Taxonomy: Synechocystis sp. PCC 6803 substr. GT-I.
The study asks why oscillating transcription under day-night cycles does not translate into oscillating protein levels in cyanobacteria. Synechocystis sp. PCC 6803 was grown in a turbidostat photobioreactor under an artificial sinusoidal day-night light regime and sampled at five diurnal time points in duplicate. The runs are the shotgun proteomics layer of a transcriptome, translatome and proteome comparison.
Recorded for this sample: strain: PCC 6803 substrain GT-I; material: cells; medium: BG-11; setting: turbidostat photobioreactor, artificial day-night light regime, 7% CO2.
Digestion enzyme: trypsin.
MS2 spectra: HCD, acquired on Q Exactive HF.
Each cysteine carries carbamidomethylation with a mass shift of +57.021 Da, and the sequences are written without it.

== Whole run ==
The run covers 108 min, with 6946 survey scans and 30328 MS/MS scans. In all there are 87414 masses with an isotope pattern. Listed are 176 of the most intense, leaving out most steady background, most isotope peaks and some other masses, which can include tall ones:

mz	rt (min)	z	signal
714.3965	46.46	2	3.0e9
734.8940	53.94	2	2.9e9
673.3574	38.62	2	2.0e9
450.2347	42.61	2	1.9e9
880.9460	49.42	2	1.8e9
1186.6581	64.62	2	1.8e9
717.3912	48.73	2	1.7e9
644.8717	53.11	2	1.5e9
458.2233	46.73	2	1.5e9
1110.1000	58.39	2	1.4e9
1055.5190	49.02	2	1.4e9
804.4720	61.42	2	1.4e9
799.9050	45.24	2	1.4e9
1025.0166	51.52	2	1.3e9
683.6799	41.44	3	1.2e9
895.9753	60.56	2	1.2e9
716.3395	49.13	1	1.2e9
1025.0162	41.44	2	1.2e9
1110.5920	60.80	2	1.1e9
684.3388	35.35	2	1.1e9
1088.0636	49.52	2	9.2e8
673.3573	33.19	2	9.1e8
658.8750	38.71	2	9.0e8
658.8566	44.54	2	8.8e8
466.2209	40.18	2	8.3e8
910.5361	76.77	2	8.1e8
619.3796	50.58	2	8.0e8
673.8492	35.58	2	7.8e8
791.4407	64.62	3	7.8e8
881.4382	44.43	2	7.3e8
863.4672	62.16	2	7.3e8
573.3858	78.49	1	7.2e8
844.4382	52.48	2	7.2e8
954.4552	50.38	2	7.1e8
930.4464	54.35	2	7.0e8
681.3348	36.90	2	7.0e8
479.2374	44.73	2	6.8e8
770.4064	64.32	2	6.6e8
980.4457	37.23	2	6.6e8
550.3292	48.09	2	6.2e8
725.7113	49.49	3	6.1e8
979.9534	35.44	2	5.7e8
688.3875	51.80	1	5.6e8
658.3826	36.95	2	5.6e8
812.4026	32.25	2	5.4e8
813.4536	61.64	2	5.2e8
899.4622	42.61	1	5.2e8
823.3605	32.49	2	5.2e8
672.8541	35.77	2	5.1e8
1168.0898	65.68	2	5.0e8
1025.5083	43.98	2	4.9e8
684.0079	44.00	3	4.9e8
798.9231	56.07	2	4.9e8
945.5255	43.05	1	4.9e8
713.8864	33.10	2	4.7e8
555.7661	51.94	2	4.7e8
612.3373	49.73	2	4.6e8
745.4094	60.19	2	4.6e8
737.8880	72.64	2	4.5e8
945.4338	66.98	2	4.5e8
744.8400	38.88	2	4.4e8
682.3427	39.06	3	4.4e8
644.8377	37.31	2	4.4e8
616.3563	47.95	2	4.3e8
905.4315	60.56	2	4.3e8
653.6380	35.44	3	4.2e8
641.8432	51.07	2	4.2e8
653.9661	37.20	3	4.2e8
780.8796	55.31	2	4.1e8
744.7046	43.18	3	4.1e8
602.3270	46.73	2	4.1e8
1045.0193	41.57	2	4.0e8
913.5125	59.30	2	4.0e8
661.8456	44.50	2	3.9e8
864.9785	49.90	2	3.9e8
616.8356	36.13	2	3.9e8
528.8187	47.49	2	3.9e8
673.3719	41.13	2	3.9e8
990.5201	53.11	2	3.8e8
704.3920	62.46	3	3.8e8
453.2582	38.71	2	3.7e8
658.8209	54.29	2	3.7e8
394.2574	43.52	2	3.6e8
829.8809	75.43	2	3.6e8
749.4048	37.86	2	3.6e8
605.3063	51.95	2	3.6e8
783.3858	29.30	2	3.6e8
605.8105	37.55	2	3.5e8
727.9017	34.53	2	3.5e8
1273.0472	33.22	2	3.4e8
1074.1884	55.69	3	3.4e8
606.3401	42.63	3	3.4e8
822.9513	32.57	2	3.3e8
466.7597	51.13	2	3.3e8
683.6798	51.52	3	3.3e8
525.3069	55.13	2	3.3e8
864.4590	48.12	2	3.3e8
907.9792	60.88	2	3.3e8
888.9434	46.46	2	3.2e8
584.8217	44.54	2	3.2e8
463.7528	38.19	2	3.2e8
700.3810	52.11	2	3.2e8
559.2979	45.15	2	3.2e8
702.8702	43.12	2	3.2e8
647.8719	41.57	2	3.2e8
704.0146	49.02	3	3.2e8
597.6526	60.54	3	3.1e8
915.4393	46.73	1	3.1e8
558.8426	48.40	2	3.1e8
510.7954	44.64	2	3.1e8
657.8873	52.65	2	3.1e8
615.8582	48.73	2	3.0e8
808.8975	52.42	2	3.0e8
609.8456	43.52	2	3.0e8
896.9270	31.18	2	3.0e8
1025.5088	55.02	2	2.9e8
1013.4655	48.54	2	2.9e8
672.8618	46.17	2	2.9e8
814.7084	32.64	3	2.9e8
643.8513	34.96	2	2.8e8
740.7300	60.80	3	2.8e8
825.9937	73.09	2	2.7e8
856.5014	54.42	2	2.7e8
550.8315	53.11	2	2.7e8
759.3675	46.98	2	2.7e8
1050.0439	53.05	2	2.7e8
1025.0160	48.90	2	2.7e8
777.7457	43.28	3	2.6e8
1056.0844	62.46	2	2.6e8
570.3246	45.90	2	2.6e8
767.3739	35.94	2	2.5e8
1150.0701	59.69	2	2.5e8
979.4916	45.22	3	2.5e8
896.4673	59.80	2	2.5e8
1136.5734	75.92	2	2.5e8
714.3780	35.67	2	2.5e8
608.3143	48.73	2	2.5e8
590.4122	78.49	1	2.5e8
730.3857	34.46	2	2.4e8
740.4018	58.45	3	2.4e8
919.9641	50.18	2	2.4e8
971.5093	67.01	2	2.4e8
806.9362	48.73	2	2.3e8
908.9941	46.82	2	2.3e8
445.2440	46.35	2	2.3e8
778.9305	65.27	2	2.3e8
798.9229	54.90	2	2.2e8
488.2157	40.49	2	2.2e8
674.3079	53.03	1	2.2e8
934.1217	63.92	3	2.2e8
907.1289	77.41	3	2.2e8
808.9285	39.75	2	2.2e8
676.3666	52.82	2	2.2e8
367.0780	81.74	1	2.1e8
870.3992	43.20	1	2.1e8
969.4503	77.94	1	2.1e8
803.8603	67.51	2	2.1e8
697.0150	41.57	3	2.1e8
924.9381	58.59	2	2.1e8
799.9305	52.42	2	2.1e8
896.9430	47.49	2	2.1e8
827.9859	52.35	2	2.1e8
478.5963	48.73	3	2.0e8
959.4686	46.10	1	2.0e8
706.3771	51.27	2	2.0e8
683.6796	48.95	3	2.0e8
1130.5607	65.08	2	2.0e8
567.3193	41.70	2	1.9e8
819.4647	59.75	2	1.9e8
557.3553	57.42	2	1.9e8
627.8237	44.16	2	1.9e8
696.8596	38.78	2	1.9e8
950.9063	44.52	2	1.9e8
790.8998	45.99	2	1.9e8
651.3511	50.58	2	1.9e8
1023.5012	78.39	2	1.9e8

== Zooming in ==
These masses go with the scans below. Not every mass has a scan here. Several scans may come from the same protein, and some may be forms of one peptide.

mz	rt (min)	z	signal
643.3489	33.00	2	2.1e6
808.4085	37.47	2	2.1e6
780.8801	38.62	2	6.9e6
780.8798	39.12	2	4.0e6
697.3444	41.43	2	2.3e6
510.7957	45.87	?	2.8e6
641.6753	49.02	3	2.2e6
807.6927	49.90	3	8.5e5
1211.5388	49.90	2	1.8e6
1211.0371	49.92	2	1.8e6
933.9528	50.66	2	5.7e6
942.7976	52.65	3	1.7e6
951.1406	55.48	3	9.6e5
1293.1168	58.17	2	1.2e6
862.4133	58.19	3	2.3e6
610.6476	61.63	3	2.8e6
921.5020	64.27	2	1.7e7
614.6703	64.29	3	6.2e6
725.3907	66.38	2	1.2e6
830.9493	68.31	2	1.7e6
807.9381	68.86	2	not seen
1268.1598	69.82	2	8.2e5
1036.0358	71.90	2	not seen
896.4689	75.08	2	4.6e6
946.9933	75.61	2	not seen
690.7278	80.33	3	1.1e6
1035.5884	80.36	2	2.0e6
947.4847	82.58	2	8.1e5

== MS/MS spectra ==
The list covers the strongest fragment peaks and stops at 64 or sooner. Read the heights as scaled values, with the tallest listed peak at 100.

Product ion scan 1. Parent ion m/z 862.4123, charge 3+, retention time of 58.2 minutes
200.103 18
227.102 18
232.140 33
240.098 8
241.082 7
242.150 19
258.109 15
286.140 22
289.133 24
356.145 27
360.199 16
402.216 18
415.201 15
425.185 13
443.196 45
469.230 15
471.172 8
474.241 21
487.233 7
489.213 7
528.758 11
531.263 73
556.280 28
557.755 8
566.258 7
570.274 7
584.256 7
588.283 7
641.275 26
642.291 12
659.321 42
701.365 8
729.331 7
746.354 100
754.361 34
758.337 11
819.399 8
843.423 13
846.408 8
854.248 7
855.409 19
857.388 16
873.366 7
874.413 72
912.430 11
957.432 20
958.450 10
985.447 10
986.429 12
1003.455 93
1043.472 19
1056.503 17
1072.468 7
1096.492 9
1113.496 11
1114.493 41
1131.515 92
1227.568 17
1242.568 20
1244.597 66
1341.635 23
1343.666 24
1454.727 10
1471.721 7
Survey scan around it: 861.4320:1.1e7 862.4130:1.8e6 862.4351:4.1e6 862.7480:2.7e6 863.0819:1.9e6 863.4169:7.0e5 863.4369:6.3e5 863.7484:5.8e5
Annotation: 200.10 is internal AQ, 227.10 is internal PE, 232.14 is y(2), 240.10 is internal QE-H2O, 242.15 is internal LQ, 258.11 is internal QE, 286.14 is b(3), 356.15 is internal PEE, 360.20 is y(3), 469.23 is internal PEEL, 471.17 is internal DPEE, 474.24 is y(4), 531.26 is y(5), 566.26 is y(10)++, 570.27 is internal PEELT, 641.28 is b(6), 642.29 is y(6)-NH3, 659.32 is y(6), 729.33 is y(7)-NH3, 746.35 is y(7), 754.36 is b(7), 855.41 is b(8), 857.39 is y(8)-NH3, 874.41 is y(8), 912.43 is b(9), 985.45 is y(9)-H2O, 986.43 is y(9)-NH3, 1003.46 is y(9), 1043.47 is b(10), 1096.49 is b(11)-H2O, 1113.50 is y(10)-H2O, 1131.52 is y(10), 1227.57 is y(11)-NH3, 1242.57 is b(12), 1244.60 is y(11), 1341.64 is b(13), 1343.67 is y(12), 1454.73 is b(14), 1471.72 is y(13)
Call: GLDPEELTGMAQVLQEQSQGNQGR
Confidence: 99%
From: Anthranilate phosphoribosyltransferase (trpD, P73617)

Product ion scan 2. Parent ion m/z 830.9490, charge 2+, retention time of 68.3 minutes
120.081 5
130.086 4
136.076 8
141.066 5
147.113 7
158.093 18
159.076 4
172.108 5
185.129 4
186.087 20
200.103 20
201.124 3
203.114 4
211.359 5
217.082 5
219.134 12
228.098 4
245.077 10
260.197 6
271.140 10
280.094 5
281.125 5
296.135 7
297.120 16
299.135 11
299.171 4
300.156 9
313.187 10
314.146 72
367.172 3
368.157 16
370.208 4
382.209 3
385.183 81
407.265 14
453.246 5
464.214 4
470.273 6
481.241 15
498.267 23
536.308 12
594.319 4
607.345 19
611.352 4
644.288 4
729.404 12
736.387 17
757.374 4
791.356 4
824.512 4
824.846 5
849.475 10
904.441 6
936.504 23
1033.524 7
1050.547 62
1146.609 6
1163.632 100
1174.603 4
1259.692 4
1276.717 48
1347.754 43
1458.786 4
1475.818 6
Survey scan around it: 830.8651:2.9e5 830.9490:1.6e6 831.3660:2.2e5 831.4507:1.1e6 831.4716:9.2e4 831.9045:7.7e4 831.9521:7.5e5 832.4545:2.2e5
Annotation: 120.08 is Imm-F, 130.09 is y(1)-NH3, 147.11 is y(1), 158.09 is a(2), 172.11 is internal AQ-CO, 185.13 is internal AI, 186.09 is b(2), 200.10 is internal AQ, 201.12 is internal SI, 260.20 is y(2), 271.14 is internal AQA, 296.14 is b(3)-H2O, 297.12 is b(3)-NH3, 313.19 is internal QAI, 314.15 is b(3), 367.17 is b(4)-H2O, 368.16 is b(4)-NH3, 385.18 is b(4), 407.27 is y(3), 470.27 is a(5), 481.24 is b(5)-NH3, 498.27 is b(5), 536.31 is y(4), 594.32 is b(6)-NH3, 607.35 is y(5), 611.35 is b(6), 729.40 is y(13)-H2O++, 736.39 is y(6), 849.48 is y(7), 936.50 is y(8), 1033.52 is y(9)-NH3, 1050.55 is y(9), 1146.61 is y(10)-NH3, 1163.63 is y(10), 1259.69 is y(11)-NH3, 1276.72 is y(11), 1347.75 is y(12), 1458.79 is y(13)-NH3, 1475.82 is y(13)
Call: NAQAIINSIEAEFLK
Confidence: 99%
From: Large ribosomal subunit protein bL19 (rplS, P36239)

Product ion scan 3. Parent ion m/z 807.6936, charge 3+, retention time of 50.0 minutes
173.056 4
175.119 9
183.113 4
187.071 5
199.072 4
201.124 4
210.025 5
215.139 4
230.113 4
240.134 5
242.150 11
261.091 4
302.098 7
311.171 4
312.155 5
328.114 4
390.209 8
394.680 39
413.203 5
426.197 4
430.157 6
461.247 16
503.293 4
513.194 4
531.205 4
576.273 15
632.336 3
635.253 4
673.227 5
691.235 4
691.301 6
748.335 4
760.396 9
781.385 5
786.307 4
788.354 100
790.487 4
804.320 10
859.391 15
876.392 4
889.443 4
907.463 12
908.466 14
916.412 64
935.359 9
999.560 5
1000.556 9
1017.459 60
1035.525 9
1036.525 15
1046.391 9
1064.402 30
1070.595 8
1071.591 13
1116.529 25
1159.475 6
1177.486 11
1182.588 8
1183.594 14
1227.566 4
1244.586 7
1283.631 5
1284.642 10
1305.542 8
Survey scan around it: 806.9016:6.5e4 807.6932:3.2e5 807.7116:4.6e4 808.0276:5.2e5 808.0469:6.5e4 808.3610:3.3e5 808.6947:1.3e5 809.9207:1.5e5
Annotation: 173.06 is b(2), 175.12 is y(1), 183.11 is internal VT-H2O, 187.07 is internal GE, 201.12 is internal VT, 230.11 is internal GAT, 242.15 is internal IQ, 261.09 is internal ME, 302.10 is b(3), 328.11 is internal PDD, 394.68 is y(7)++, 430.16 is b(5), 461.25 is y(4), 513.19 is b(6)-H2O, 531.21 is b(6), 576.27 is y(5), 673.23 is b(7)-H2O, 691.24 is b(7), 691.30 is y(6), 786.31 is b(8)-H2O, 788.35 is y(7), 804.32 is b(8), 859.39 is y(8), 916.41 is y(9), 935.36 is b(9), 1017.46 is y(10), 1046.39 is b(10)-H2O, 1064.40 is b(10), 1116.53 is y(11), 1159.48 is b(11)-H2O, 1177.49 is b(11), 1227.57 is y(12)-NH3, 1244.59 is y(12), 1305.54 is b(12)
Call: DGEGATCLMEIQVTGAPDDQSAR
Confidence: 99%
From: Arginine biosynthesis bifunctional protein ArgJ (argJ, P74122)

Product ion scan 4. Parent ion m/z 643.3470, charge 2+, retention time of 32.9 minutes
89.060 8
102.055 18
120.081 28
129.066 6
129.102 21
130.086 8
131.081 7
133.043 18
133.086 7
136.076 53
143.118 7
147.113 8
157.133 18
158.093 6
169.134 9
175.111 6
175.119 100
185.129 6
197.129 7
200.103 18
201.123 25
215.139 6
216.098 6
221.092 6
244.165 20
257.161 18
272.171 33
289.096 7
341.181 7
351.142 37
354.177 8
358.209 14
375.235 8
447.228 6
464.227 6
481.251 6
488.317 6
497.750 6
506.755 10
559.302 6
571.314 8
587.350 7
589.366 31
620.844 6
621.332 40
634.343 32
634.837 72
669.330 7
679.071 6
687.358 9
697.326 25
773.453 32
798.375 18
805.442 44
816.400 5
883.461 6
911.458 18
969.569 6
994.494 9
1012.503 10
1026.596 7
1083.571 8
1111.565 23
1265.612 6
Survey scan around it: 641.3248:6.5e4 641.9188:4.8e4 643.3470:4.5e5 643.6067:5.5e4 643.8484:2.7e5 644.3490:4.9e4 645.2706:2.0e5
Annotation: 102.06 is Imm-E, 158.09 is y(1)-NH3, 175.12 is y(1), 197.13 is internal TI-H2O, 201.12 is internal IS, 215.14 is internal TI, 257.16 is y(2)-NH3, 351.14 is b(4)-NH3, 358.21 is y(3)-NH3, 375.24 is y(3), 447.23 is b(9)-H2O++, 464.23 is b(5)-NH3, 481.25 is b(5), 488.32 is y(4), 497.75 is b(10)-H2O++, 506.76 is b(10)++, 589.37 is y(5), 634.34 is p-H2O++, 634.84 is p-NH3++, 669.33 is a(7), 697.33 is b(7), 798.38 is b(8), 805.44 is y(7), 883.46 is a(9), 911.46 is b(9), 994.49 is b(10)-H2O, 1012.50 is b(10), 1111.57 is b(11)
Call: RN(-17.03)GGISETITVR
Confidence: 65%
From: Large ribosomal subunit protein bL19 (rplS, P36239), if the peptide is right

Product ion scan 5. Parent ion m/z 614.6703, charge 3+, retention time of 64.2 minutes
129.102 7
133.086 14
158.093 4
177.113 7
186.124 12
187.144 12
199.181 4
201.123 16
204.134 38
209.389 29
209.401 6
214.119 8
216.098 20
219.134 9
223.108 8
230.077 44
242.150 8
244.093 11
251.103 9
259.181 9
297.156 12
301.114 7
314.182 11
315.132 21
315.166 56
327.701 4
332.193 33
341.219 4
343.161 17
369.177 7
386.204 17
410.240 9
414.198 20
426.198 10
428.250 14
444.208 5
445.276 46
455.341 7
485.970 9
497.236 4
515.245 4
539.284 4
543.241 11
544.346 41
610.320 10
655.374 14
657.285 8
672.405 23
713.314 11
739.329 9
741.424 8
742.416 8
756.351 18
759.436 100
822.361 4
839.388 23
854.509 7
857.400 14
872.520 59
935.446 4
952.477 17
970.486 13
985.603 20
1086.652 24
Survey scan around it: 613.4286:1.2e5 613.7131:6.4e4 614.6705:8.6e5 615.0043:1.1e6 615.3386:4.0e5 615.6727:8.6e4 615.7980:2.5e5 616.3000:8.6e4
Annotation: 129.10 is y(1)-H2O, 186.12 is y(2)-H2O, 201.12 is internal VT, 204.13 is y(2), 214.12 is internal NV, 216.10 is internal SQ, 230.08 is b(3), 242.15 is internal LQ, 244.09 is internal EN, 314.18 is y(3)-H2O, 315.13 is internal AEN, 315.17 is y(3)-NH3, 332.19 is y(3), 341.22 is internal QVL, 343.16 is b(4), 386.20 is a(5), 414.20 is b(5), 428.25 is y(4)-NH3, 444.21 is internal ENVT, 445.28 is y(4), 515.25 is a(6), 543.24 is b(6), 544.35 is y(5), 655.37 is y(6)-NH3, 657.29 is b(7), 672.41 is y(6), 739.33 is b(8)-NH3, 741.42 is y(7)-H2O, 742.42 is y(7)-NH3, 756.35 is b(8), 759.44 is y(7), 839.39 is b(9)-H2O, 854.51 is y(8)-H2O, 857.40 is b(9), 872.52 is y(8), 952.48 is b(10)-H2O, 970.49 is b(10), 985.60 is y(9), 1086.65 is y(10)
Call: GGDLAENVTILSQVLQGK
Confidence: 99%
From: Anthranilate phosphoribosyltransferase (trpD, P73617)

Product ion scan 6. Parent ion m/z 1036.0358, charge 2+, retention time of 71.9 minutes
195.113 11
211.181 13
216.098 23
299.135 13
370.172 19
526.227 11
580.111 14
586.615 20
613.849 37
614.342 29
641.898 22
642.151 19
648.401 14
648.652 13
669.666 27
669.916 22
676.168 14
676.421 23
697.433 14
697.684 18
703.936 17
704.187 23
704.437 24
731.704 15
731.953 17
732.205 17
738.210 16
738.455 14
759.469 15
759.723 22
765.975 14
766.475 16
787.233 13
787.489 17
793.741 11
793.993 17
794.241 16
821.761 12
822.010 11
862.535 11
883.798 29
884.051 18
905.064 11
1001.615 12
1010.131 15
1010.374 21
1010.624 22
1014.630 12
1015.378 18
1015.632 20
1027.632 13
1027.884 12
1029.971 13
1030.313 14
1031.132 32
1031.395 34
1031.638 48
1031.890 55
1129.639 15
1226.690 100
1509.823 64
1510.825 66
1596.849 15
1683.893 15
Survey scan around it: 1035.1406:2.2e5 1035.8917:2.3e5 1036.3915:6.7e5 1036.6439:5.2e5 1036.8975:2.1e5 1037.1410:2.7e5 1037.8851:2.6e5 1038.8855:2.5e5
Annotation: 216.10 is b(2), 299.14 is b(3)-H2O, 370.17 is b(4)-H2O, 613.85 is y(10)++, 1129.64 is y(9), 1226.69 is y(10), 1509.82 is y(12), 1510.83 is y(12) iso1, 1596.85 is y(13), 1683.89 is y(14)
Call: NTTASSPWPPFLQQLLDR
Confidence: 90%
From: Anthranilate phosphoribosyltransferase (trpD, P73617)

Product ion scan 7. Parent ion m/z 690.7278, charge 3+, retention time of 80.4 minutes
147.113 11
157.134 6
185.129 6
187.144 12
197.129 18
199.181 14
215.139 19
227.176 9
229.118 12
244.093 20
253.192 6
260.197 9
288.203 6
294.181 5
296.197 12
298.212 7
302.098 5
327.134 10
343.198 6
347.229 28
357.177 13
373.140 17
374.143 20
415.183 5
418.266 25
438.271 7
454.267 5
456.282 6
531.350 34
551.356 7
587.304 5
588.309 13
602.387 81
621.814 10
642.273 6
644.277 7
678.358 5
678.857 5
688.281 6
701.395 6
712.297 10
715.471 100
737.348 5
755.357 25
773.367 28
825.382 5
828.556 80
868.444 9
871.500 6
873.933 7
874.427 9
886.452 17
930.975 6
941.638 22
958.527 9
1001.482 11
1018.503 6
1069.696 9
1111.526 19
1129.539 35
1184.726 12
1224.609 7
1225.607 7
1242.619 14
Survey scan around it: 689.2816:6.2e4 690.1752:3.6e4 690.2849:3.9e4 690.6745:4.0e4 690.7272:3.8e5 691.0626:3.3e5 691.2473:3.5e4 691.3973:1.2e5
Annotation: 147.11 is y(1), 157.13 is internal LA-CO, 185.13 is internal LA, 187.14 is a(2), 197.13 is b(2)-H2O, 199.18 is internal LL-CO, 215.14 is b(2), 227.18 is internal LL, 229.12 is internal ID, 244.09 is internal DQ, 260.20 is y(2), 296.20 is b(3)-H2O, 298.21 is internal LLA, 302.10 is internal DGE, 343.20 is internal AIAS, 347.23 is y(3), 357.18 is internal IDQ, 415.18 is internal DGEI, 418.27 is y(4), 454.27 is b(5)-H2O, 531.35 is y(5), 587.30 is b(6), 602.39 is y(6), 715.47 is y(7), 755.36 is b(8)-H2O, 773.37 is b(8), 828.56 is y(8), 868.44 is b(9)-H2O, 886.45 is b(9), 941.64 is y(9), 1001.48 is b(10), 1069.70 is y(10), 1111.53 is b(11)-H2O, 1129.54 is b(11), 1184.73 is y(11), 1224.61 is b(12)-H2O, 1225.61 is b(12)-H2O iso1, 1242.62 is b(12)
Call: ITVGTDGEIDQLLLAIASLK
Confidence: 99%
From: Histidinol-phosphate aminotransferase (hisC, P73807)

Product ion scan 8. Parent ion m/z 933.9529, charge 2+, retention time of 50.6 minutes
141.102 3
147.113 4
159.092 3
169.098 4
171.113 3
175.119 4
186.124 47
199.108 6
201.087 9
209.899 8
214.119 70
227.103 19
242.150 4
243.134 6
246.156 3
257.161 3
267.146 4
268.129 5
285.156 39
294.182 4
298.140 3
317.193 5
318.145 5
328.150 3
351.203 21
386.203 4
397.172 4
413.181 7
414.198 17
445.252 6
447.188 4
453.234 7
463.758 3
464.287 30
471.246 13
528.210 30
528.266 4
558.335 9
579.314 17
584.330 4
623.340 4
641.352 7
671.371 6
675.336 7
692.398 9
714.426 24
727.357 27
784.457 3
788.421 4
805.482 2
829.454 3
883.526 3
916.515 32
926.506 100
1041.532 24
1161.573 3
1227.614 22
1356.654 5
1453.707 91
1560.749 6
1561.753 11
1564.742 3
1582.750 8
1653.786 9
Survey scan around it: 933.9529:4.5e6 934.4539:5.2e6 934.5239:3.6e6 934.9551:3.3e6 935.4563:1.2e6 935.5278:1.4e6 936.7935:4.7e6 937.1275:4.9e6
Annotation: 159.09 is Imm-W, 171.11 is internal VA, 175.12 is y(1), 186.12 is a(2), 199.11 is internal EP-CO, 201.09 is internal AE, 214.12 is b(2), 227.10 is internal EP, 242.15 is internal LQ, 246.16 is y(2), 257.16 is a(3), 267.15 is b(3)-H2O, 268.13 is b(3)-NH3, 285.16 is b(3), 298.14 is internal AEP, 317.19 is y(3), 386.20 is a(4), 397.17 is b(4)-NH3, 413.18 is internal PEW, 414.20 is b(4), 445.25 is y(4), 463.76 is y(9)++, 528.21 is internal PEWD, 558.34 is y(5), 714.43 is y(7), 727.36 is y(13)++, 829.45 is y(8), 926.51 is y(9), 1041.53 is y(10), 1227.61 is y(11), 1356.65 is y(12), 1453.71 is y(13), 1564.74 is y(14)-H2O, 1582.75 is y(14), 1653.79 is y(15)
Call: NVAEPEWDPDGVLQAAR
Confidence: 99%
From: Sll0860 protein (sll0860, P73586)

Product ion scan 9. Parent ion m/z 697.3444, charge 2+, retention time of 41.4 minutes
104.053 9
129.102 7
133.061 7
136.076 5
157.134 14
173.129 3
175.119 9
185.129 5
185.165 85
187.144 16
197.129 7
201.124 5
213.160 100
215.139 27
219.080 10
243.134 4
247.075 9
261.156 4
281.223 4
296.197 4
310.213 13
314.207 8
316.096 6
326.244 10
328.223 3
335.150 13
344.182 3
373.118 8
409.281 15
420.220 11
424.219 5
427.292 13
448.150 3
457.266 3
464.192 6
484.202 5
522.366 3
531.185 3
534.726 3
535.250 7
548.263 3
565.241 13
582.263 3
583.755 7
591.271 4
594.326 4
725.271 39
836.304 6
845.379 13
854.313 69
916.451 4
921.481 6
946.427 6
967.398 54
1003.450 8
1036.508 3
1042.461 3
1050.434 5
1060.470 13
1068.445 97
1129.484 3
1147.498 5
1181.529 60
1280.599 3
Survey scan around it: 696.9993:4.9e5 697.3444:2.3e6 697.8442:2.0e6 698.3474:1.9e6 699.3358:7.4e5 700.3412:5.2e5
Annotation: 175.12 is y(1), 185.17 is a(2), 187.14 is internal IT-CO, 197.13 is internal IT-H2O, 213.16 is b(2), 215.14 is internal IT, 243.13 is internal LE, 296.20 is internal VIT-H2O, 310.21 is internal ITL-H2O, 314.21 is internal VIT, 326.24 is b(3), 328.22 is internal ITL, 335.15 is y(2), 344.18 is internal TLE, 409.28 is b(4)-H2O, 427.29 is b(4), 457.27 is internal ITLE, 464.19 is y(3), 484.20 is y(7)++, 522.37 is b(5)-H2O, 534.73 is y(8)++, 565.24 is y(4), 582.26 is y(9)-H2O++, 591.27 is y(9)++, 725.27 is y(5), 836.30 is y(6)-H2O, 854.31 is y(6), 967.40 is y(7), 1050.43 is y(8)-H2O, 1068.45 is y(8), 1181.53 is y(9), 1280.60 is y(10)
Call: LVITLECTECR
Confidence: 99%
From: Large ribosomal subunit protein bL33 (rpmG, P48958)

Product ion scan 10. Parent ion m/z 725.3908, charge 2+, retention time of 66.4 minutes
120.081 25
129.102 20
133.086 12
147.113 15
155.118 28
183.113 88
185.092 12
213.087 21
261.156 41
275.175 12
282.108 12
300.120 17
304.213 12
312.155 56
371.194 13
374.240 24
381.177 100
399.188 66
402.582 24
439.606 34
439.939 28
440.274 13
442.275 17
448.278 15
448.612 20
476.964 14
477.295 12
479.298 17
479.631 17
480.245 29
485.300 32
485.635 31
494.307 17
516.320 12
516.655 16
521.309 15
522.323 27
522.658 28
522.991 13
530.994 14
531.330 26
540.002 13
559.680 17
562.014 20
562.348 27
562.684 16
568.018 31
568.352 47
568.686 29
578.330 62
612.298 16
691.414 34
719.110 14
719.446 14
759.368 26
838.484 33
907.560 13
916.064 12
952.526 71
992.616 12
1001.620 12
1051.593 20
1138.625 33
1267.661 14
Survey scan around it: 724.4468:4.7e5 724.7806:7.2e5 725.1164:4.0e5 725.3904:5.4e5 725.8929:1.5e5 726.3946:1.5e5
Annotation: 120.08 is Imm-F, 129.10 is y(1)-H2O, 147.11 is y(1), 155.12 is a(2), 183.11 is b(2), 261.16 is y(2), 312.16 is b(3), 371.19 is a(4), 374.24 is y(3), 381.18 is b(4)-H2O, 399.19 is b(4), 480.25 is b(5)-H2O, 521.31 is y(4), 578.33 is y(5), 612.30 is b(6), 691.41 is y(6), 759.37 is b(7), 838.48 is y(7), 952.53 is y(8), 1051.59 is y(9), 1138.63 is y(10), 1267.66 is y(11)
Call: (+26.02)-VGESVNFLGFLNK
Confidence: 90%
From: Slr1590 protein (slr1590, P72968)

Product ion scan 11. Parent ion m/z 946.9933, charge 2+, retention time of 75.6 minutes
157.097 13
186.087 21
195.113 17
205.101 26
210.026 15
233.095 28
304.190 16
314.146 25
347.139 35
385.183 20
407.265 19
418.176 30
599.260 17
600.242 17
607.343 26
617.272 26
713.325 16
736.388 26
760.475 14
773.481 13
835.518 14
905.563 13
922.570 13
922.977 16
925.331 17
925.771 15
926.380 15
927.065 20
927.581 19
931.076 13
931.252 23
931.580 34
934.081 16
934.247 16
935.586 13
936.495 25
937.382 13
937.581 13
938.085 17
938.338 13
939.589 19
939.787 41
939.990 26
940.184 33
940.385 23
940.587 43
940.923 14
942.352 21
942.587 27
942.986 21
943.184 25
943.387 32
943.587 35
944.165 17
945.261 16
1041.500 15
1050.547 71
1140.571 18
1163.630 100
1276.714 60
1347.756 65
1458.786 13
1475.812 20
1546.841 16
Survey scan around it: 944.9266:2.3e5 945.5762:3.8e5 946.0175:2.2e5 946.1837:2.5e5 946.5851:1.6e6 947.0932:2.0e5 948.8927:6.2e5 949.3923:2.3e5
Relative to scan 2, this peptide measures about 232.09 Da heavier. Recurring here: that scan's y(5), y(6), y(8), y(9), y(10), y(11), y(12) and y(13). Shifted by that mass: scan 2's b(2) to 418.18 (b(4) here), b(4) to 617.27 (b(6) here).
Annotation: 186.09 is internal NA, 205.10 is a(2), 233.10 is b(2), 314.15 is internal NAQ, 347.14 is b(3), 385.18 is internal NAQA, 407.27 is y(3), 418.18 is b(4), 599.26 is b(6)-H2O, 600.24 is b(6)-NH3, 607.34 is y(5), 617.27 is b(6), 713.33 is b(7)-NH3, 736.39 is y(6), 936.50 is y(8), 1050.55 is y(9), 1140.57 is b(11)-NH3, 1163.63 is y(10), 1276.71 is y(11), 1347.76 is y(12), 1458.79 is y(13)-NH3, 1475.81 is y(13), 1546.84 is y(14)
Call: TMNAQAIINSIEAEFLK
Confidence: 99%
From: Large ribosomal subunit protein bL19 (rplS, P36239)

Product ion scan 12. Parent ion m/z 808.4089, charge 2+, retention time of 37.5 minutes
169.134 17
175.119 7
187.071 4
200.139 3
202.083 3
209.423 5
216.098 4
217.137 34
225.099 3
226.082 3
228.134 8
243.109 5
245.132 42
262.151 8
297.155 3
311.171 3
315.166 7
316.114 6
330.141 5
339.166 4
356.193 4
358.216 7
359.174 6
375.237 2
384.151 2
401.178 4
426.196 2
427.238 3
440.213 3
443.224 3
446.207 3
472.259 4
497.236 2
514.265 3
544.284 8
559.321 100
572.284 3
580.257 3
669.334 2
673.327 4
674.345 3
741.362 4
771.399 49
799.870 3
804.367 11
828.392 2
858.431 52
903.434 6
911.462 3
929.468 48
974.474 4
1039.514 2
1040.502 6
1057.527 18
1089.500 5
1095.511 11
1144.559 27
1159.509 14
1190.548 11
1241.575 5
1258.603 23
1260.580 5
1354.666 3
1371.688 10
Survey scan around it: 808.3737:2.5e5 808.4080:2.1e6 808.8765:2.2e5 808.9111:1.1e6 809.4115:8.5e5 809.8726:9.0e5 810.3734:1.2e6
Annotation: 175.12 is y(1), 200.14 is internal LN-CO, 202.08 is internal NS, 216.10 is internal SQ, 217.14 is a(2), 228.13 is internal LN, 245.13 is b(2), 262.15 is y(2), 297.16 is internal LNS-H2O, 315.17 is internal LNS, 330.14 is internal NSQ, 358.22 is b(3), 359.17 is internal MLN, 375.24 is y(3), 401.18 is internal NSQA, 443.22 is internal LNSQ, 446.21 is internal MLNS, 472.26 is b(4), 559.32 is y(5), 669.33 is b(6)-H2O, 674.35 is y(6), 741.36 is b(7)-NH3, 771.40 is y(7), 828.39 is b(8)-NH3, 858.43 is y(8), 911.46 is y(9)-H2O, 929.47 is y(9), 1039.51 is y(10)-H2O, 1040.50 is y(10)-NH3, 1057.53 is y(10), 1144.56 is y(11), 1241.58 is b(12), 1258.60 is y(12), 1354.67 is b(13), 1371.69 is y(13)
Call: LMLNSQASPDPSLSR
Confidence: 99%
From: Sll0318 protein (sll0318, Q57473)

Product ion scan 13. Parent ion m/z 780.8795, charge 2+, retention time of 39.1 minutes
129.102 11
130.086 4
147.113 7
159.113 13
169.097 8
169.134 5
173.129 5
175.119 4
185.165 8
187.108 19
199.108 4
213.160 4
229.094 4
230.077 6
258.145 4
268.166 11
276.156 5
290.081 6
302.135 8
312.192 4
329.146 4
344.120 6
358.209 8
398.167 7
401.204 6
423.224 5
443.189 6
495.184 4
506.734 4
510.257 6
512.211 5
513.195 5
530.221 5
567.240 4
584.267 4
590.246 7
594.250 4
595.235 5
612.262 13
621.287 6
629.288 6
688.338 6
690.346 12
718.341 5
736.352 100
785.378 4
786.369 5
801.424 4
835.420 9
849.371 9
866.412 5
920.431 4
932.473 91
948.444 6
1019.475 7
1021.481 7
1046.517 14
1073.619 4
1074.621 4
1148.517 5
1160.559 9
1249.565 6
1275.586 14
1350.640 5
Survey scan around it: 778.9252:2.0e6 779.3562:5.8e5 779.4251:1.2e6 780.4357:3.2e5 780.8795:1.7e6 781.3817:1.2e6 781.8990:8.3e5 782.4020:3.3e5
Annotation: 129.10 is y(1)-H2O, 130.09 is y(1)-NH3, 147.11 is y(1), 159.11 is a(2), 169.10 is b(2)-H2O, 187.11 is b(2), 229.09 is internal NN, 230.08 is internal DN, 258.15 is y(2)-H2O, 268.17 is b(3)-H2O, 276.16 is y(2), 302.14 is internal SVD, 329.15 is internal VDN, 344.12 is internal DNN, 401.20 is b(4), 423.22 is y(3), 443.19 is internal VDNN, 510.26 is y(4), 590.25 is internal PT(+27.99)SFE, 612.26 is b(6)-NH3, 621.29 is y(5)-H2O, 629.29 is b(6), 718.34 is y(6)-H2O, 736.35 is y(6), 835.42 is y(7), 932.47 is y(8), 1046.52 is y(9), 1160.56 is y(10), 1275.59 is y(11)
Call: VSVDNNPVPT(+27.99)SFEK
Confidence: 85%
Close rivals: VSVDNNPVPTS(+27.99)FEK [5%]
The peaks do not settle the modification site.
From: Photosystem I P700 chlorophyll a apoprotein A1 (psaA, P29254)

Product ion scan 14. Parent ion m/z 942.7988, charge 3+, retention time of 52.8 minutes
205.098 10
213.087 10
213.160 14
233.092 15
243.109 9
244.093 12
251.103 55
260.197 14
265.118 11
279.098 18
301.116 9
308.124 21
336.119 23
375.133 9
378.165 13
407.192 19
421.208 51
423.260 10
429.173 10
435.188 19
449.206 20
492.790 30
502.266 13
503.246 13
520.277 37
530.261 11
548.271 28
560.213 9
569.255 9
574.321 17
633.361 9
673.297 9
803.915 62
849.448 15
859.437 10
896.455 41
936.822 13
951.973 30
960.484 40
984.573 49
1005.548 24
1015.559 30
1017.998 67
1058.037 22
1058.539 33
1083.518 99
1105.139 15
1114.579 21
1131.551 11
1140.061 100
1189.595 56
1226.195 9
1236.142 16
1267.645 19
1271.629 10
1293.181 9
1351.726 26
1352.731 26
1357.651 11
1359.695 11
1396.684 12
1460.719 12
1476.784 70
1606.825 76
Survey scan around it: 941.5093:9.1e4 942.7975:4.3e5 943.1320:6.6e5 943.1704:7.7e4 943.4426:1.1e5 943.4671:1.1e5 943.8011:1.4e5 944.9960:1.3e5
Annotation: 213.16 is internal VL, 244.09 is internal DQ, 251.10 is internal N(+0.98)Y-CO, 260.20 is y(2), 279.10 is internal N(+0.98)Y, 301.12 is internal DQG, 336.12 is internal GN(+0.98)Y, 375.13 is internal MDQ, 378.17 is internal N(+0.98)YV, 421.21 is a(4), 423.26 is y(3), 429.17 is internal DQGQ, 435.19 is internal GN(+0.98)YV, 449.21 is b(4), 520.28 is y(4)-NH3, 530.26 is b(5)-H2O, 548.27 is b(5), 803.92 is y(14)++, 849.45 is y(8), 859.44 is y(15)-NH3++, 896.46 is y(16)++, 951.97 is y(17)-NH3++, 960.48 is y(17)++, 1005.55 is y(9), 1018.00 is y(18)++, 1083.52 is y(19)++, 1131.55 is y(20)-NH3++, 1140.06 is y(20)++, 1189.60 is y(21)++, 1267.65 is y(11), 1396.68 is y(12), 1606.83 is y(14)
Call: LGN(+0.98)YVLMDQGQPLEFDRPGASNYLK
Confidence: 90%
From: Arginine biosynthesis bifunctional protein ArgJ (argJ, P74122)

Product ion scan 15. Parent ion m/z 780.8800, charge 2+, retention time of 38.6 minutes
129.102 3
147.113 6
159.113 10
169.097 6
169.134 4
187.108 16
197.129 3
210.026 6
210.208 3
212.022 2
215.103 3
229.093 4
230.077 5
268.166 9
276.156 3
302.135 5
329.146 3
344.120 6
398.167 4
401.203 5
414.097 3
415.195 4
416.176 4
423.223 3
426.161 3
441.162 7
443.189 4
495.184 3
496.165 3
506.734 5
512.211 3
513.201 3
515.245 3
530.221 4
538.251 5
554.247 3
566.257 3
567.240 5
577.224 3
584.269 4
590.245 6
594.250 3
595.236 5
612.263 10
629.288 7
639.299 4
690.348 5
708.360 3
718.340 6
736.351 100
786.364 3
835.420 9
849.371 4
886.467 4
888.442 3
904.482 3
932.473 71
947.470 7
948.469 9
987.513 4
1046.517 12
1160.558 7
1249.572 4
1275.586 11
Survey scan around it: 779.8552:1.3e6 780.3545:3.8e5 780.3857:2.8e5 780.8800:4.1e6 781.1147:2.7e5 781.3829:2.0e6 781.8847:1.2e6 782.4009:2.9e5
The same precursor as scan 13 and at about the same time. A modification may sit on another residue here, which would move the fragments between the two sites. Recurring here: scan 13's y(2), y(3), y(6), y(7), y(8), y(9), y(10) and y(11).
Annotation: 129.10 is y(1)-H2O, 147.11 is y(1), 159.11 is a(2), 169.10 is b(2)-H2O, 169.13 is internal PV-CO, 187.11 is b(2), 197.13 is internal PV, 215.10 is internal VD, 229.09 is internal NN, 230.08 is internal DN, 268.17 is b(3)-H2O, 276.16 is y(2), 302.14 is internal SVD, 329.15 is internal VDN, 344.12 is internal DNN, 401.20 is b(4), 416.18 is internal SVDN, 423.22 is y(3), 443.19 is internal VDNN, 515.25 is b(5), 538.25 is y(4), 590.25 is internal PTS(+27.99)FE, 612.26 is b(6)-NH3, 629.29 is b(6), 639.30 is y(5), 718.34 is y(6)-H2O, 736.35 is y(6), 835.42 is y(7), 932.47 is y(8), 1046.52 is y(9), 1160.56 is y(10), 1275.59 is y(11)
Call: VSVDNNPVPTS(+27.99)FEK
Confidence: 85%
From: Photosystem I P700 chlorophyll a apoprotein A1 (psaA, P29254)

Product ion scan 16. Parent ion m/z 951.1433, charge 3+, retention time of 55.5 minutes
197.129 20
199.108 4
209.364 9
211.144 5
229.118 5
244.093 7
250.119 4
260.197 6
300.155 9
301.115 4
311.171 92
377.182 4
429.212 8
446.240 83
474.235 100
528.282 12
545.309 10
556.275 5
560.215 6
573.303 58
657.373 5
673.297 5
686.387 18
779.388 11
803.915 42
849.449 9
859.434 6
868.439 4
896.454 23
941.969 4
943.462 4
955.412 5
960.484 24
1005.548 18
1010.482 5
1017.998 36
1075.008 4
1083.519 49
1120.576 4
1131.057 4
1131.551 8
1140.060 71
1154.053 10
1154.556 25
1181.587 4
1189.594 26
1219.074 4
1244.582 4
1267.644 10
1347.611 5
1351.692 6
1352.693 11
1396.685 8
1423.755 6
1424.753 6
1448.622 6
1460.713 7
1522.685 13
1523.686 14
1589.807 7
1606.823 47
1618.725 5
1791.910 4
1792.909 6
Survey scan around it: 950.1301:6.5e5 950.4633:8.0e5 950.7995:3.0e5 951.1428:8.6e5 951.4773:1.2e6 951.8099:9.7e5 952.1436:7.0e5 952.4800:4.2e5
Against scan 14, the neutral mass is about 25.03 Da heavier. The peaks in common include that scan's y(14), y(14)++, y(16)++, y(17)++, y(18)++, y(19)++, y(20)++ and y(21)++. Moved by the same mass: scan 14's b(4) to 474.24, b(5) to 573.30.
Annotation: 197.13 is b(2), 211.14 is internal PL, 244.09 is internal DQ, 260.20 is y(2), 301.12 is internal DQG, 311.17 is b(3), 377.18 is internal NYV, 446.24 is a(4), 474.24 is b(4), 545.31 is a(5), 556.28 is b(5)-NH3, 573.30 is b(5), 686.39 is b(6), 803.92 is y(14)++, 849.45 is y(8), 859.43 is y(15)-NH3++, 896.45 is y(16)++, 960.48 is y(17)++, 1005.55 is y(9), 1018.00 is y(18)++, 1075.01 is y(19)-NH3++, 1083.52 is y(19)++, 1120.58 is y(10), 1131.06 is y(20)-H2O++, 1131.55 is y(20)-NH3++, 1140.06 is y(20)++, 1189.59 is y(21)++, 1267.64 is y(11), 1396.69 is y(12), 1589.81 is y(14)-NH3, 1606.82 is y(14), 1791.91 is y(16), 1792.91 is y(16) iso1
Call: (+26.02)-LGNYVLMDQGQPLEFDRPGASNYLK
Confidence: 85%
From: Arginine biosynthesis bifunctional protein ArgJ (argJ, P74122)

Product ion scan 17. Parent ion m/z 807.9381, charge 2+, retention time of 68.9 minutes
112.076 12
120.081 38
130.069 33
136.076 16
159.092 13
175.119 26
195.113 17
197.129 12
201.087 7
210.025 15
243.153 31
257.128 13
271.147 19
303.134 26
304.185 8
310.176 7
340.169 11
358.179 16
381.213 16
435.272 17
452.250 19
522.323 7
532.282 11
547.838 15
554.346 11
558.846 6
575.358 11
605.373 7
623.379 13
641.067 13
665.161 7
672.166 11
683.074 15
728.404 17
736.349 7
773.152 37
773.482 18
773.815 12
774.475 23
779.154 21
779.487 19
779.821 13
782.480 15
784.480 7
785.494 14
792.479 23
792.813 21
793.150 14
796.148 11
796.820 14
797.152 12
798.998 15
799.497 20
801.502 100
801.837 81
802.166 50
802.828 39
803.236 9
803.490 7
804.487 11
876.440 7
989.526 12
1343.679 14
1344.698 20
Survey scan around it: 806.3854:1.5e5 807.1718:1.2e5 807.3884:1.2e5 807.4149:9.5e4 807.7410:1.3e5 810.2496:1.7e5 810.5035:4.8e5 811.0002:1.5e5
Annotation: no assignments
Call: not identified

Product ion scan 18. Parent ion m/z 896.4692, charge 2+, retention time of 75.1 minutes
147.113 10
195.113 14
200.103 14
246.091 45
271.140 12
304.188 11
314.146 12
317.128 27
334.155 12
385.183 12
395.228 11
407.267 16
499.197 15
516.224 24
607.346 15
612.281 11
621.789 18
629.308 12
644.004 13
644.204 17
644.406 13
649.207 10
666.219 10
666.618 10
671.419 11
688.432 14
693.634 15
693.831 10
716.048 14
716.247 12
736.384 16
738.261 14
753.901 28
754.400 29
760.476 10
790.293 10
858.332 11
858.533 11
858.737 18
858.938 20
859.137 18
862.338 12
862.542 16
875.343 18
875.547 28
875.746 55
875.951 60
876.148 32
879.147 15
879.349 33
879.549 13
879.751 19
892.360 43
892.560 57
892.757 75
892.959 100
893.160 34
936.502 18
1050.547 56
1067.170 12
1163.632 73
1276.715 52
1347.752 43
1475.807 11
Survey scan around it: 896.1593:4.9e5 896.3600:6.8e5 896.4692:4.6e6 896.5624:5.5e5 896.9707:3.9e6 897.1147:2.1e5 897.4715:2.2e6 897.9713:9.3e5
Compared with scan 11, this peptide measures about 101.05 Da lighter. Recurring here: that scan's y(5), y(6), y(8), y(9), y(10), y(11), y(12) and y(13). Shifted by that mass: scan 11's b(3) to 246.09 (b(2) here), b(4) to 317.13 (b(3) here), b(6) to 516.22 (b(5) here).
Annotation: 147.11 is y(1), 246.09 is b(2), 271.14 is internal AQA, 314.15 is internal NAQ, 317.13 is b(3), 385.18 is internal NAQA, 407.27 is y(3), 499.20 is b(5)-NH3, 516.22 is b(5), 607.35 is y(5), 612.28 is b(6)-NH3, 629.31 is b(6), 736.38 is y(6), 936.50 is y(8), 1050.55 is y(9), 1163.63 is y(10), 1276.72 is y(11), 1347.75 is y(12), 1475.81 is y(13)
Call: MNAQAIINSIEAEFLK
Confidence: 99%
From: Large ribosomal subunit protein bL19 (rplS, P36239)

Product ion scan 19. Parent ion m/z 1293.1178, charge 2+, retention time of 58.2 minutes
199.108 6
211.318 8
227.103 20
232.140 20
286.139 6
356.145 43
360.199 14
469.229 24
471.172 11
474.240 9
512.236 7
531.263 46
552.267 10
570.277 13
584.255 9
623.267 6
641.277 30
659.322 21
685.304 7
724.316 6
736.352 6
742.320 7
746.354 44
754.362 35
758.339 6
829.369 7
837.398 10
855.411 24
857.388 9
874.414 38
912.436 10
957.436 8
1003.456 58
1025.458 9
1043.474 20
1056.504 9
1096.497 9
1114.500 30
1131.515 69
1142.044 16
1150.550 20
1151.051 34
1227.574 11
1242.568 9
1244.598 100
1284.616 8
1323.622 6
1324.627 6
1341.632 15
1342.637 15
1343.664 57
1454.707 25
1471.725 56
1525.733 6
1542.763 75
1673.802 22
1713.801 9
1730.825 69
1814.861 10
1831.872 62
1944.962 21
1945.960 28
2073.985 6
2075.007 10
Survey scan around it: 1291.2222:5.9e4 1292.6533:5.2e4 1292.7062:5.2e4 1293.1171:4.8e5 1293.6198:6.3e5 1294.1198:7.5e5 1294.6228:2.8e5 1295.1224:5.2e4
The same neutral mass as scan 1, at another charge and at about the same time. Recurring here: scan 1's y(6), y(7), y(8), y(9), y(10), y(11), y(12) and y(13).
Annotation: 199.11 is internal PE-CO, 227.10 is internal PE, 232.14 is y(2), 286.14 is b(3), 356.15 is internal PEE, 360.20 is y(3), 469.23 is internal PEEL, 471.17 is internal DPEE, 474.24 is y(4), 512.24 is b(5), 531.26 is y(5), 570.28 is internal PEELT, 623.27 is b(6)-H2O, 641.28 is b(6), 659.32 is y(6), 746.35 is y(7), 754.36 is b(7), 837.40 is y(15)++, 855.41 is b(8), 857.39 is y(8)-NH3, 874.41 is y(8), 912.44 is b(9), 1003.46 is y(9), 1025.46 is b(10)-H2O, 1043.47 is b(10), 1096.50 is b(11)-H2O, 1114.50 is b(11), 1131.52 is y(10), 1142.04 is y(21)-NH3++, 1150.55 is y(21)++, 1151.05 is y(21)++ iso1, 1227.57 is y(11)-NH3, 1242.57 is b(12), 1244.60 is y(11), 1323.62 is b(13)-H2O, 1324.63 is b(13)-H2O iso1, 1341.63 is b(13), 1342.64 is b(13) iso1, 1343.66 is y(12), 1454.71 is b(14), 1471.73 is y(13), 1525.73 is y(14)-NH3, 1542.76 is y(14), 1673.80 is y(15), 1713.80 is y(16)-NH3, 1730.83 is y(16), 1831.87 is y(17), 1944.96 is y(18), 1945.96 is y(18) iso1, 2073.99 is y(19)
Call: GLDPEELTGMAQVLQEQSQGNQGR
Confidence: 99%
From: Anthranilate phosphoribosyltransferase (trpD, P73617)

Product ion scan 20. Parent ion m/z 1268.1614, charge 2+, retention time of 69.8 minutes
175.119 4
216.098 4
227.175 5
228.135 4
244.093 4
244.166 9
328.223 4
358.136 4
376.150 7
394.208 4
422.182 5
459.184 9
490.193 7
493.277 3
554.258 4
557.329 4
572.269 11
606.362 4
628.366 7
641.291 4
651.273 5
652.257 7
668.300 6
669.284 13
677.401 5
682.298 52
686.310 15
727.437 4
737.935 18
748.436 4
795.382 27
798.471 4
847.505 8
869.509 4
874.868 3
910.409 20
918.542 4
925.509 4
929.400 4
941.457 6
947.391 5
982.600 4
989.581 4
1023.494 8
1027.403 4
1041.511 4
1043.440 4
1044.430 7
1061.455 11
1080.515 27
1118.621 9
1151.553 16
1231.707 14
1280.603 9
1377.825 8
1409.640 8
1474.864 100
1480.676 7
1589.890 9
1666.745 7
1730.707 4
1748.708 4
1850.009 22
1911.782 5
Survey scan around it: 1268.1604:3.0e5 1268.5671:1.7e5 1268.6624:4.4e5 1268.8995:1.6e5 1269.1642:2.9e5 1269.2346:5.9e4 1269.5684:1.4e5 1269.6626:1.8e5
Annotation: 216.10 is internal NT, 228.14 is b(2), 244.09 is internal NE, 244.17 is y(2), 358.14 is internal NEN, 376.15 is internal PYD, 394.21 is internal PPAQ, 459.18 is internal NTNE, 490.19 is internal NPYD, 493.28 is internal PPAQV, 554.26 is b(5)-H2O, 557.33 is y(5), 572.27 is b(5), 606.36 is internal PPAQVL, 628.37 is y(6), 641.29 is internal PYDPPA, 668.30 is b(6)-H2O, 669.28 is b(6)-NH3, 686.31 is b(6), 727.44 is y(7), 737.94 is y(15)++, 798.47 is y(8), 869.51 is y(9), 925.51 is y(18)++, 929.40 is b(8)-NH3, 982.60 is y(10), 1043.44 is b(9)-H2O, 1044.43 is b(9)-NH3, 1061.46 is b(9), 1474.86 is y(15), 1589.89 is y(16), 1850.01 is y(18)
Call: LNTNENPYDPPAQVLAAVAAELPK
Confidence: 99%
From: Histidinol-phosphate aminotransferase (hisC, P73807)

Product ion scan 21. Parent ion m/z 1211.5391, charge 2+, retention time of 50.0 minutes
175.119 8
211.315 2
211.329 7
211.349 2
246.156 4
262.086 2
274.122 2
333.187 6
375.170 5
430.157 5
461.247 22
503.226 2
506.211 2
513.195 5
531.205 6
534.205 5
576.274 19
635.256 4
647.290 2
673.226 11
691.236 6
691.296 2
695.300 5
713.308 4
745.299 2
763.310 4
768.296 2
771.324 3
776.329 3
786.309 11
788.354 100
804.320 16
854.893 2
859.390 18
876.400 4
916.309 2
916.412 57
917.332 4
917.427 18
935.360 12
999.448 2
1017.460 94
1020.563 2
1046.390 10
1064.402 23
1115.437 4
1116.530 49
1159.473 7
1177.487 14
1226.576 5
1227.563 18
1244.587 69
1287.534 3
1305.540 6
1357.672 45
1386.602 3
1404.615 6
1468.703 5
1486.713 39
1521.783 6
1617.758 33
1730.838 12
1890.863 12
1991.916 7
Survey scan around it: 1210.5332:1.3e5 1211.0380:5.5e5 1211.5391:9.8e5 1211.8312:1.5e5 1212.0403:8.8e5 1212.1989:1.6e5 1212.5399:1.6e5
Annotation: 175.12 is y(1), 246.16 is y(2), 262.09 is internal TC, 274.12 is internal CL, 333.19 is y(3), 375.17 is internal TCL, 430.16 is b(5), 461.25 is y(4), 506.21 is internal TCLM, 513.20 is b(6)-H2O, 531.21 is b(6), 534.21 is internal CLME, 576.27 is y(5), 673.23 is b(7)-H2O, 691.24 is b(7), 691.30 is y(6), 771.32 is y(7)-NH3, 776.33 is a(8), 786.31 is b(8)-H2O, 788.35 is y(7), 804.32 is b(8), 859.39 is y(8), 916.41 is y(9), 935.36 is b(9), 999.45 is y(10)-H2O, 1017.46 is y(10), 1046.39 is b(10)-H2O, 1064.40 is b(10), 1116.53 is y(11), 1159.47 is b(11)-H2O, 1177.49 is b(11), 1226.58 is y(12)-H2O, 1227.56 is y(12)-NH3, 1244.59 is y(12), 1287.53 is b(12)-H2O, 1305.54 is b(12), 1357.67 is y(13), 1386.60 is b(13)-H2O, 1404.62 is b(13), 1468.70 is y(14)-H2O, 1486.71 is y(14), 1617.76 is y(15), 1730.84 is y(16), 1890.86 is y(17), 1991.92 is y(18)
Call: DGEGATCLMEIQVTGAPDDQSAR isolated at M+1
Confidence: 99%
From: Arginine biosynthesis bifunctional protein ArgJ (argJ, P74122)

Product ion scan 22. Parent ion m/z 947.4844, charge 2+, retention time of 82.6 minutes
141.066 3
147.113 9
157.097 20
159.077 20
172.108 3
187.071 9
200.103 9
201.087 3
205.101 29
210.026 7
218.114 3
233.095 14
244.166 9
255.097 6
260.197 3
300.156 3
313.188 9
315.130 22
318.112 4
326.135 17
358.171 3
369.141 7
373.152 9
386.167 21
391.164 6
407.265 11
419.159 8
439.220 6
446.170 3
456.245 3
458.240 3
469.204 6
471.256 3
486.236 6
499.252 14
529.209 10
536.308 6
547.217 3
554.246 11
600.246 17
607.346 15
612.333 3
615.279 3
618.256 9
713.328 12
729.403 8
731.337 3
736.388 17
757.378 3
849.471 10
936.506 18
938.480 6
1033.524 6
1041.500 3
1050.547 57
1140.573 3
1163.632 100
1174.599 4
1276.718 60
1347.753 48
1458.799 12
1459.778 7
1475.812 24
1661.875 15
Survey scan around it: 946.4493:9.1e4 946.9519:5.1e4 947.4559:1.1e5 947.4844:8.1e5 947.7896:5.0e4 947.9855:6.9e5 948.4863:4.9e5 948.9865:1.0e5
Relative to scan 11, this peptide measures about 0.98 Da heavier. The peaks in common include scan 11's y(5), y(6), y(8), y(9), y(10), y(11), y(12) and y(13). Shifted by that mass: scan 11's b(4) to 419.16, b(6) to 618.26.
Annotation: 147.11 is y(1), 159.08 is internal N(+0.98)A-CO, 172.11 is internal AQ-CO, 187.07 is internal N(+0.98)A, 200.10 is internal AQ, 201.09 is internal EA, 205.10 is a(2), 233.10 is b(2), 260.20 is y(2), 313.19 is internal QAI, 315.13 is internal N(+0.98)AQ, 318.11 is internal MN(+0.98)A, 386.17 is internal N(+0.98)AQA, 391.16 is a(4), 407.27 is y(3), 419.16 is b(4), 446.17 is internal MN(+0.98)AQ, 529.21 is b(5)-H2O, 536.31 is y(4), 547.22 is b(5), 600.25 is b(6)-H2O, 607.35 is y(5), 618.26 is b(6), 713.33 is b(7)-H2O, 729.40 is y(13)-H2O++, 731.34 is b(7), 736.39 is y(6), 849.47 is y(7), 936.51 is y(8), 938.48 is p-H2O++, 1033.52 is y(9)-NH3, 1050.55 is y(9), 1140.57 is b(11)-H2O, 1163.63 is y(10), 1276.72 is y(11), 1347.75 is y(12), 1475.81 is y(13), 1661.88 is y(15)
Call: TMN(+0.98)AQAIINSIEAEFLK
Confidence: 98%
From: Large ribosomal subunit protein bL19 (rplS, P36239)

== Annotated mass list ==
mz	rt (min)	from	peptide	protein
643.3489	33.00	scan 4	RN(-17.03)GGISETITVR (uncertain)	rplS, if the peptide is right
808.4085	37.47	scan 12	LMLNSQASPDPSLSR	Sll0318 protein (Q57473)
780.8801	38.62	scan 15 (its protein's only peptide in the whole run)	VSVDNNPVPTS(+27.99)FEK	psaA (rests on one peptide)
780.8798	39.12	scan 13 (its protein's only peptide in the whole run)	VSVDNNPVPT(+27.99)SFEK (site uncertain)	psaA (rests on one peptide)
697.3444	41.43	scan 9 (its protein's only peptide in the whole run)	LVITLECTECR	rpmG (rests on one peptide)
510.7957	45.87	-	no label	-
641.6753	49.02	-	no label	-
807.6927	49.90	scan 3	DGEGATCLMEIQVTGAPDDQSAR	argJ
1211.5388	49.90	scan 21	DGEGATCLMEIQVTGAPDDQSAR isolated at M+1	argJ
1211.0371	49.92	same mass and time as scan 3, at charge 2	DGEGATCLMEIQVTGAPDDQSAR	argJ
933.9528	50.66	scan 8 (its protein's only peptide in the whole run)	NVAEPEWDPDGVLQAAR	Sll0860 protein (P73586) (rests on one peptide)
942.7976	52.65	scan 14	LGN(+0.98)YVLMDQGQPLEFDRPGASNYLK	argJ
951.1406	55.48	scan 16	(+26.02)-LGNYVLMDQGQPLEFDRPGASNYLK	argJ
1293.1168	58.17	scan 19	GLDPEELTGMAQVLQEQSQGNQGR	trpD
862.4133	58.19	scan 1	GLDPEELTGMAQVLQEQSQGNQGR	trpD
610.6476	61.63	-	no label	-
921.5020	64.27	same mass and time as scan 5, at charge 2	GGDLAENVTILSQVLQGK	trpD
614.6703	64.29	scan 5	GGDLAENVTILSQVLQGK	trpD
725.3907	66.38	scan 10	(+26.02)-VGESVNFLGFLNK	Slr1590 protein (P72968)
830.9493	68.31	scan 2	NAQAIINSIEAEFLK	rplS
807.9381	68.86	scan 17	no label	-
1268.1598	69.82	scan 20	LNTNENPYDPPAQVLAAVAAELPK	hisC
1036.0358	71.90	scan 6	NTTASSPWPPFLQQLLDR	trpD
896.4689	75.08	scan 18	MNAQAIINSIEAEFLK	rplS
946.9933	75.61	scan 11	TMNAQAIINSIEAEFLK	rplS
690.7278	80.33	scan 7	ITVGTDGEIDQLLLAIASLK	hisC
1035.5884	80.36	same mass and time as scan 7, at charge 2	ITVGTDGEIDQLLLAIASLK	hisC
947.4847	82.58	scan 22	TMN(+0.98)AQAIINSIEAEFLK	rplS

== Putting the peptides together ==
- Scans 1, 5, 6 and 19: 3 peptides of Anthranilate phosphoribosyltransferase (trpD, P73617). These scans cover residues 2-19, 55-78 and 274-291 of its 348 residues.
- Scans 2, 11, 18 and 22: 3 peptides of Large ribosomal subunit protein bL19 (rplS, P36239). These scans cover residues 2-18 of its 122 residues. Scan 4 may belong here too.
- Scans 3, 14, 16 and 21: 2 peptides of Arginine biosynthesis bifunctional protein ArgJ (argJ, P74122). These scans cover residues 275-297 and 343-367 of its 413 residues.
- Scans 7 and 20: 2 peptides of Histidinol-phosphate aminotransferase (hisC, P73807). These scans cover residues 28-51 and 326-345 of its 349 residues.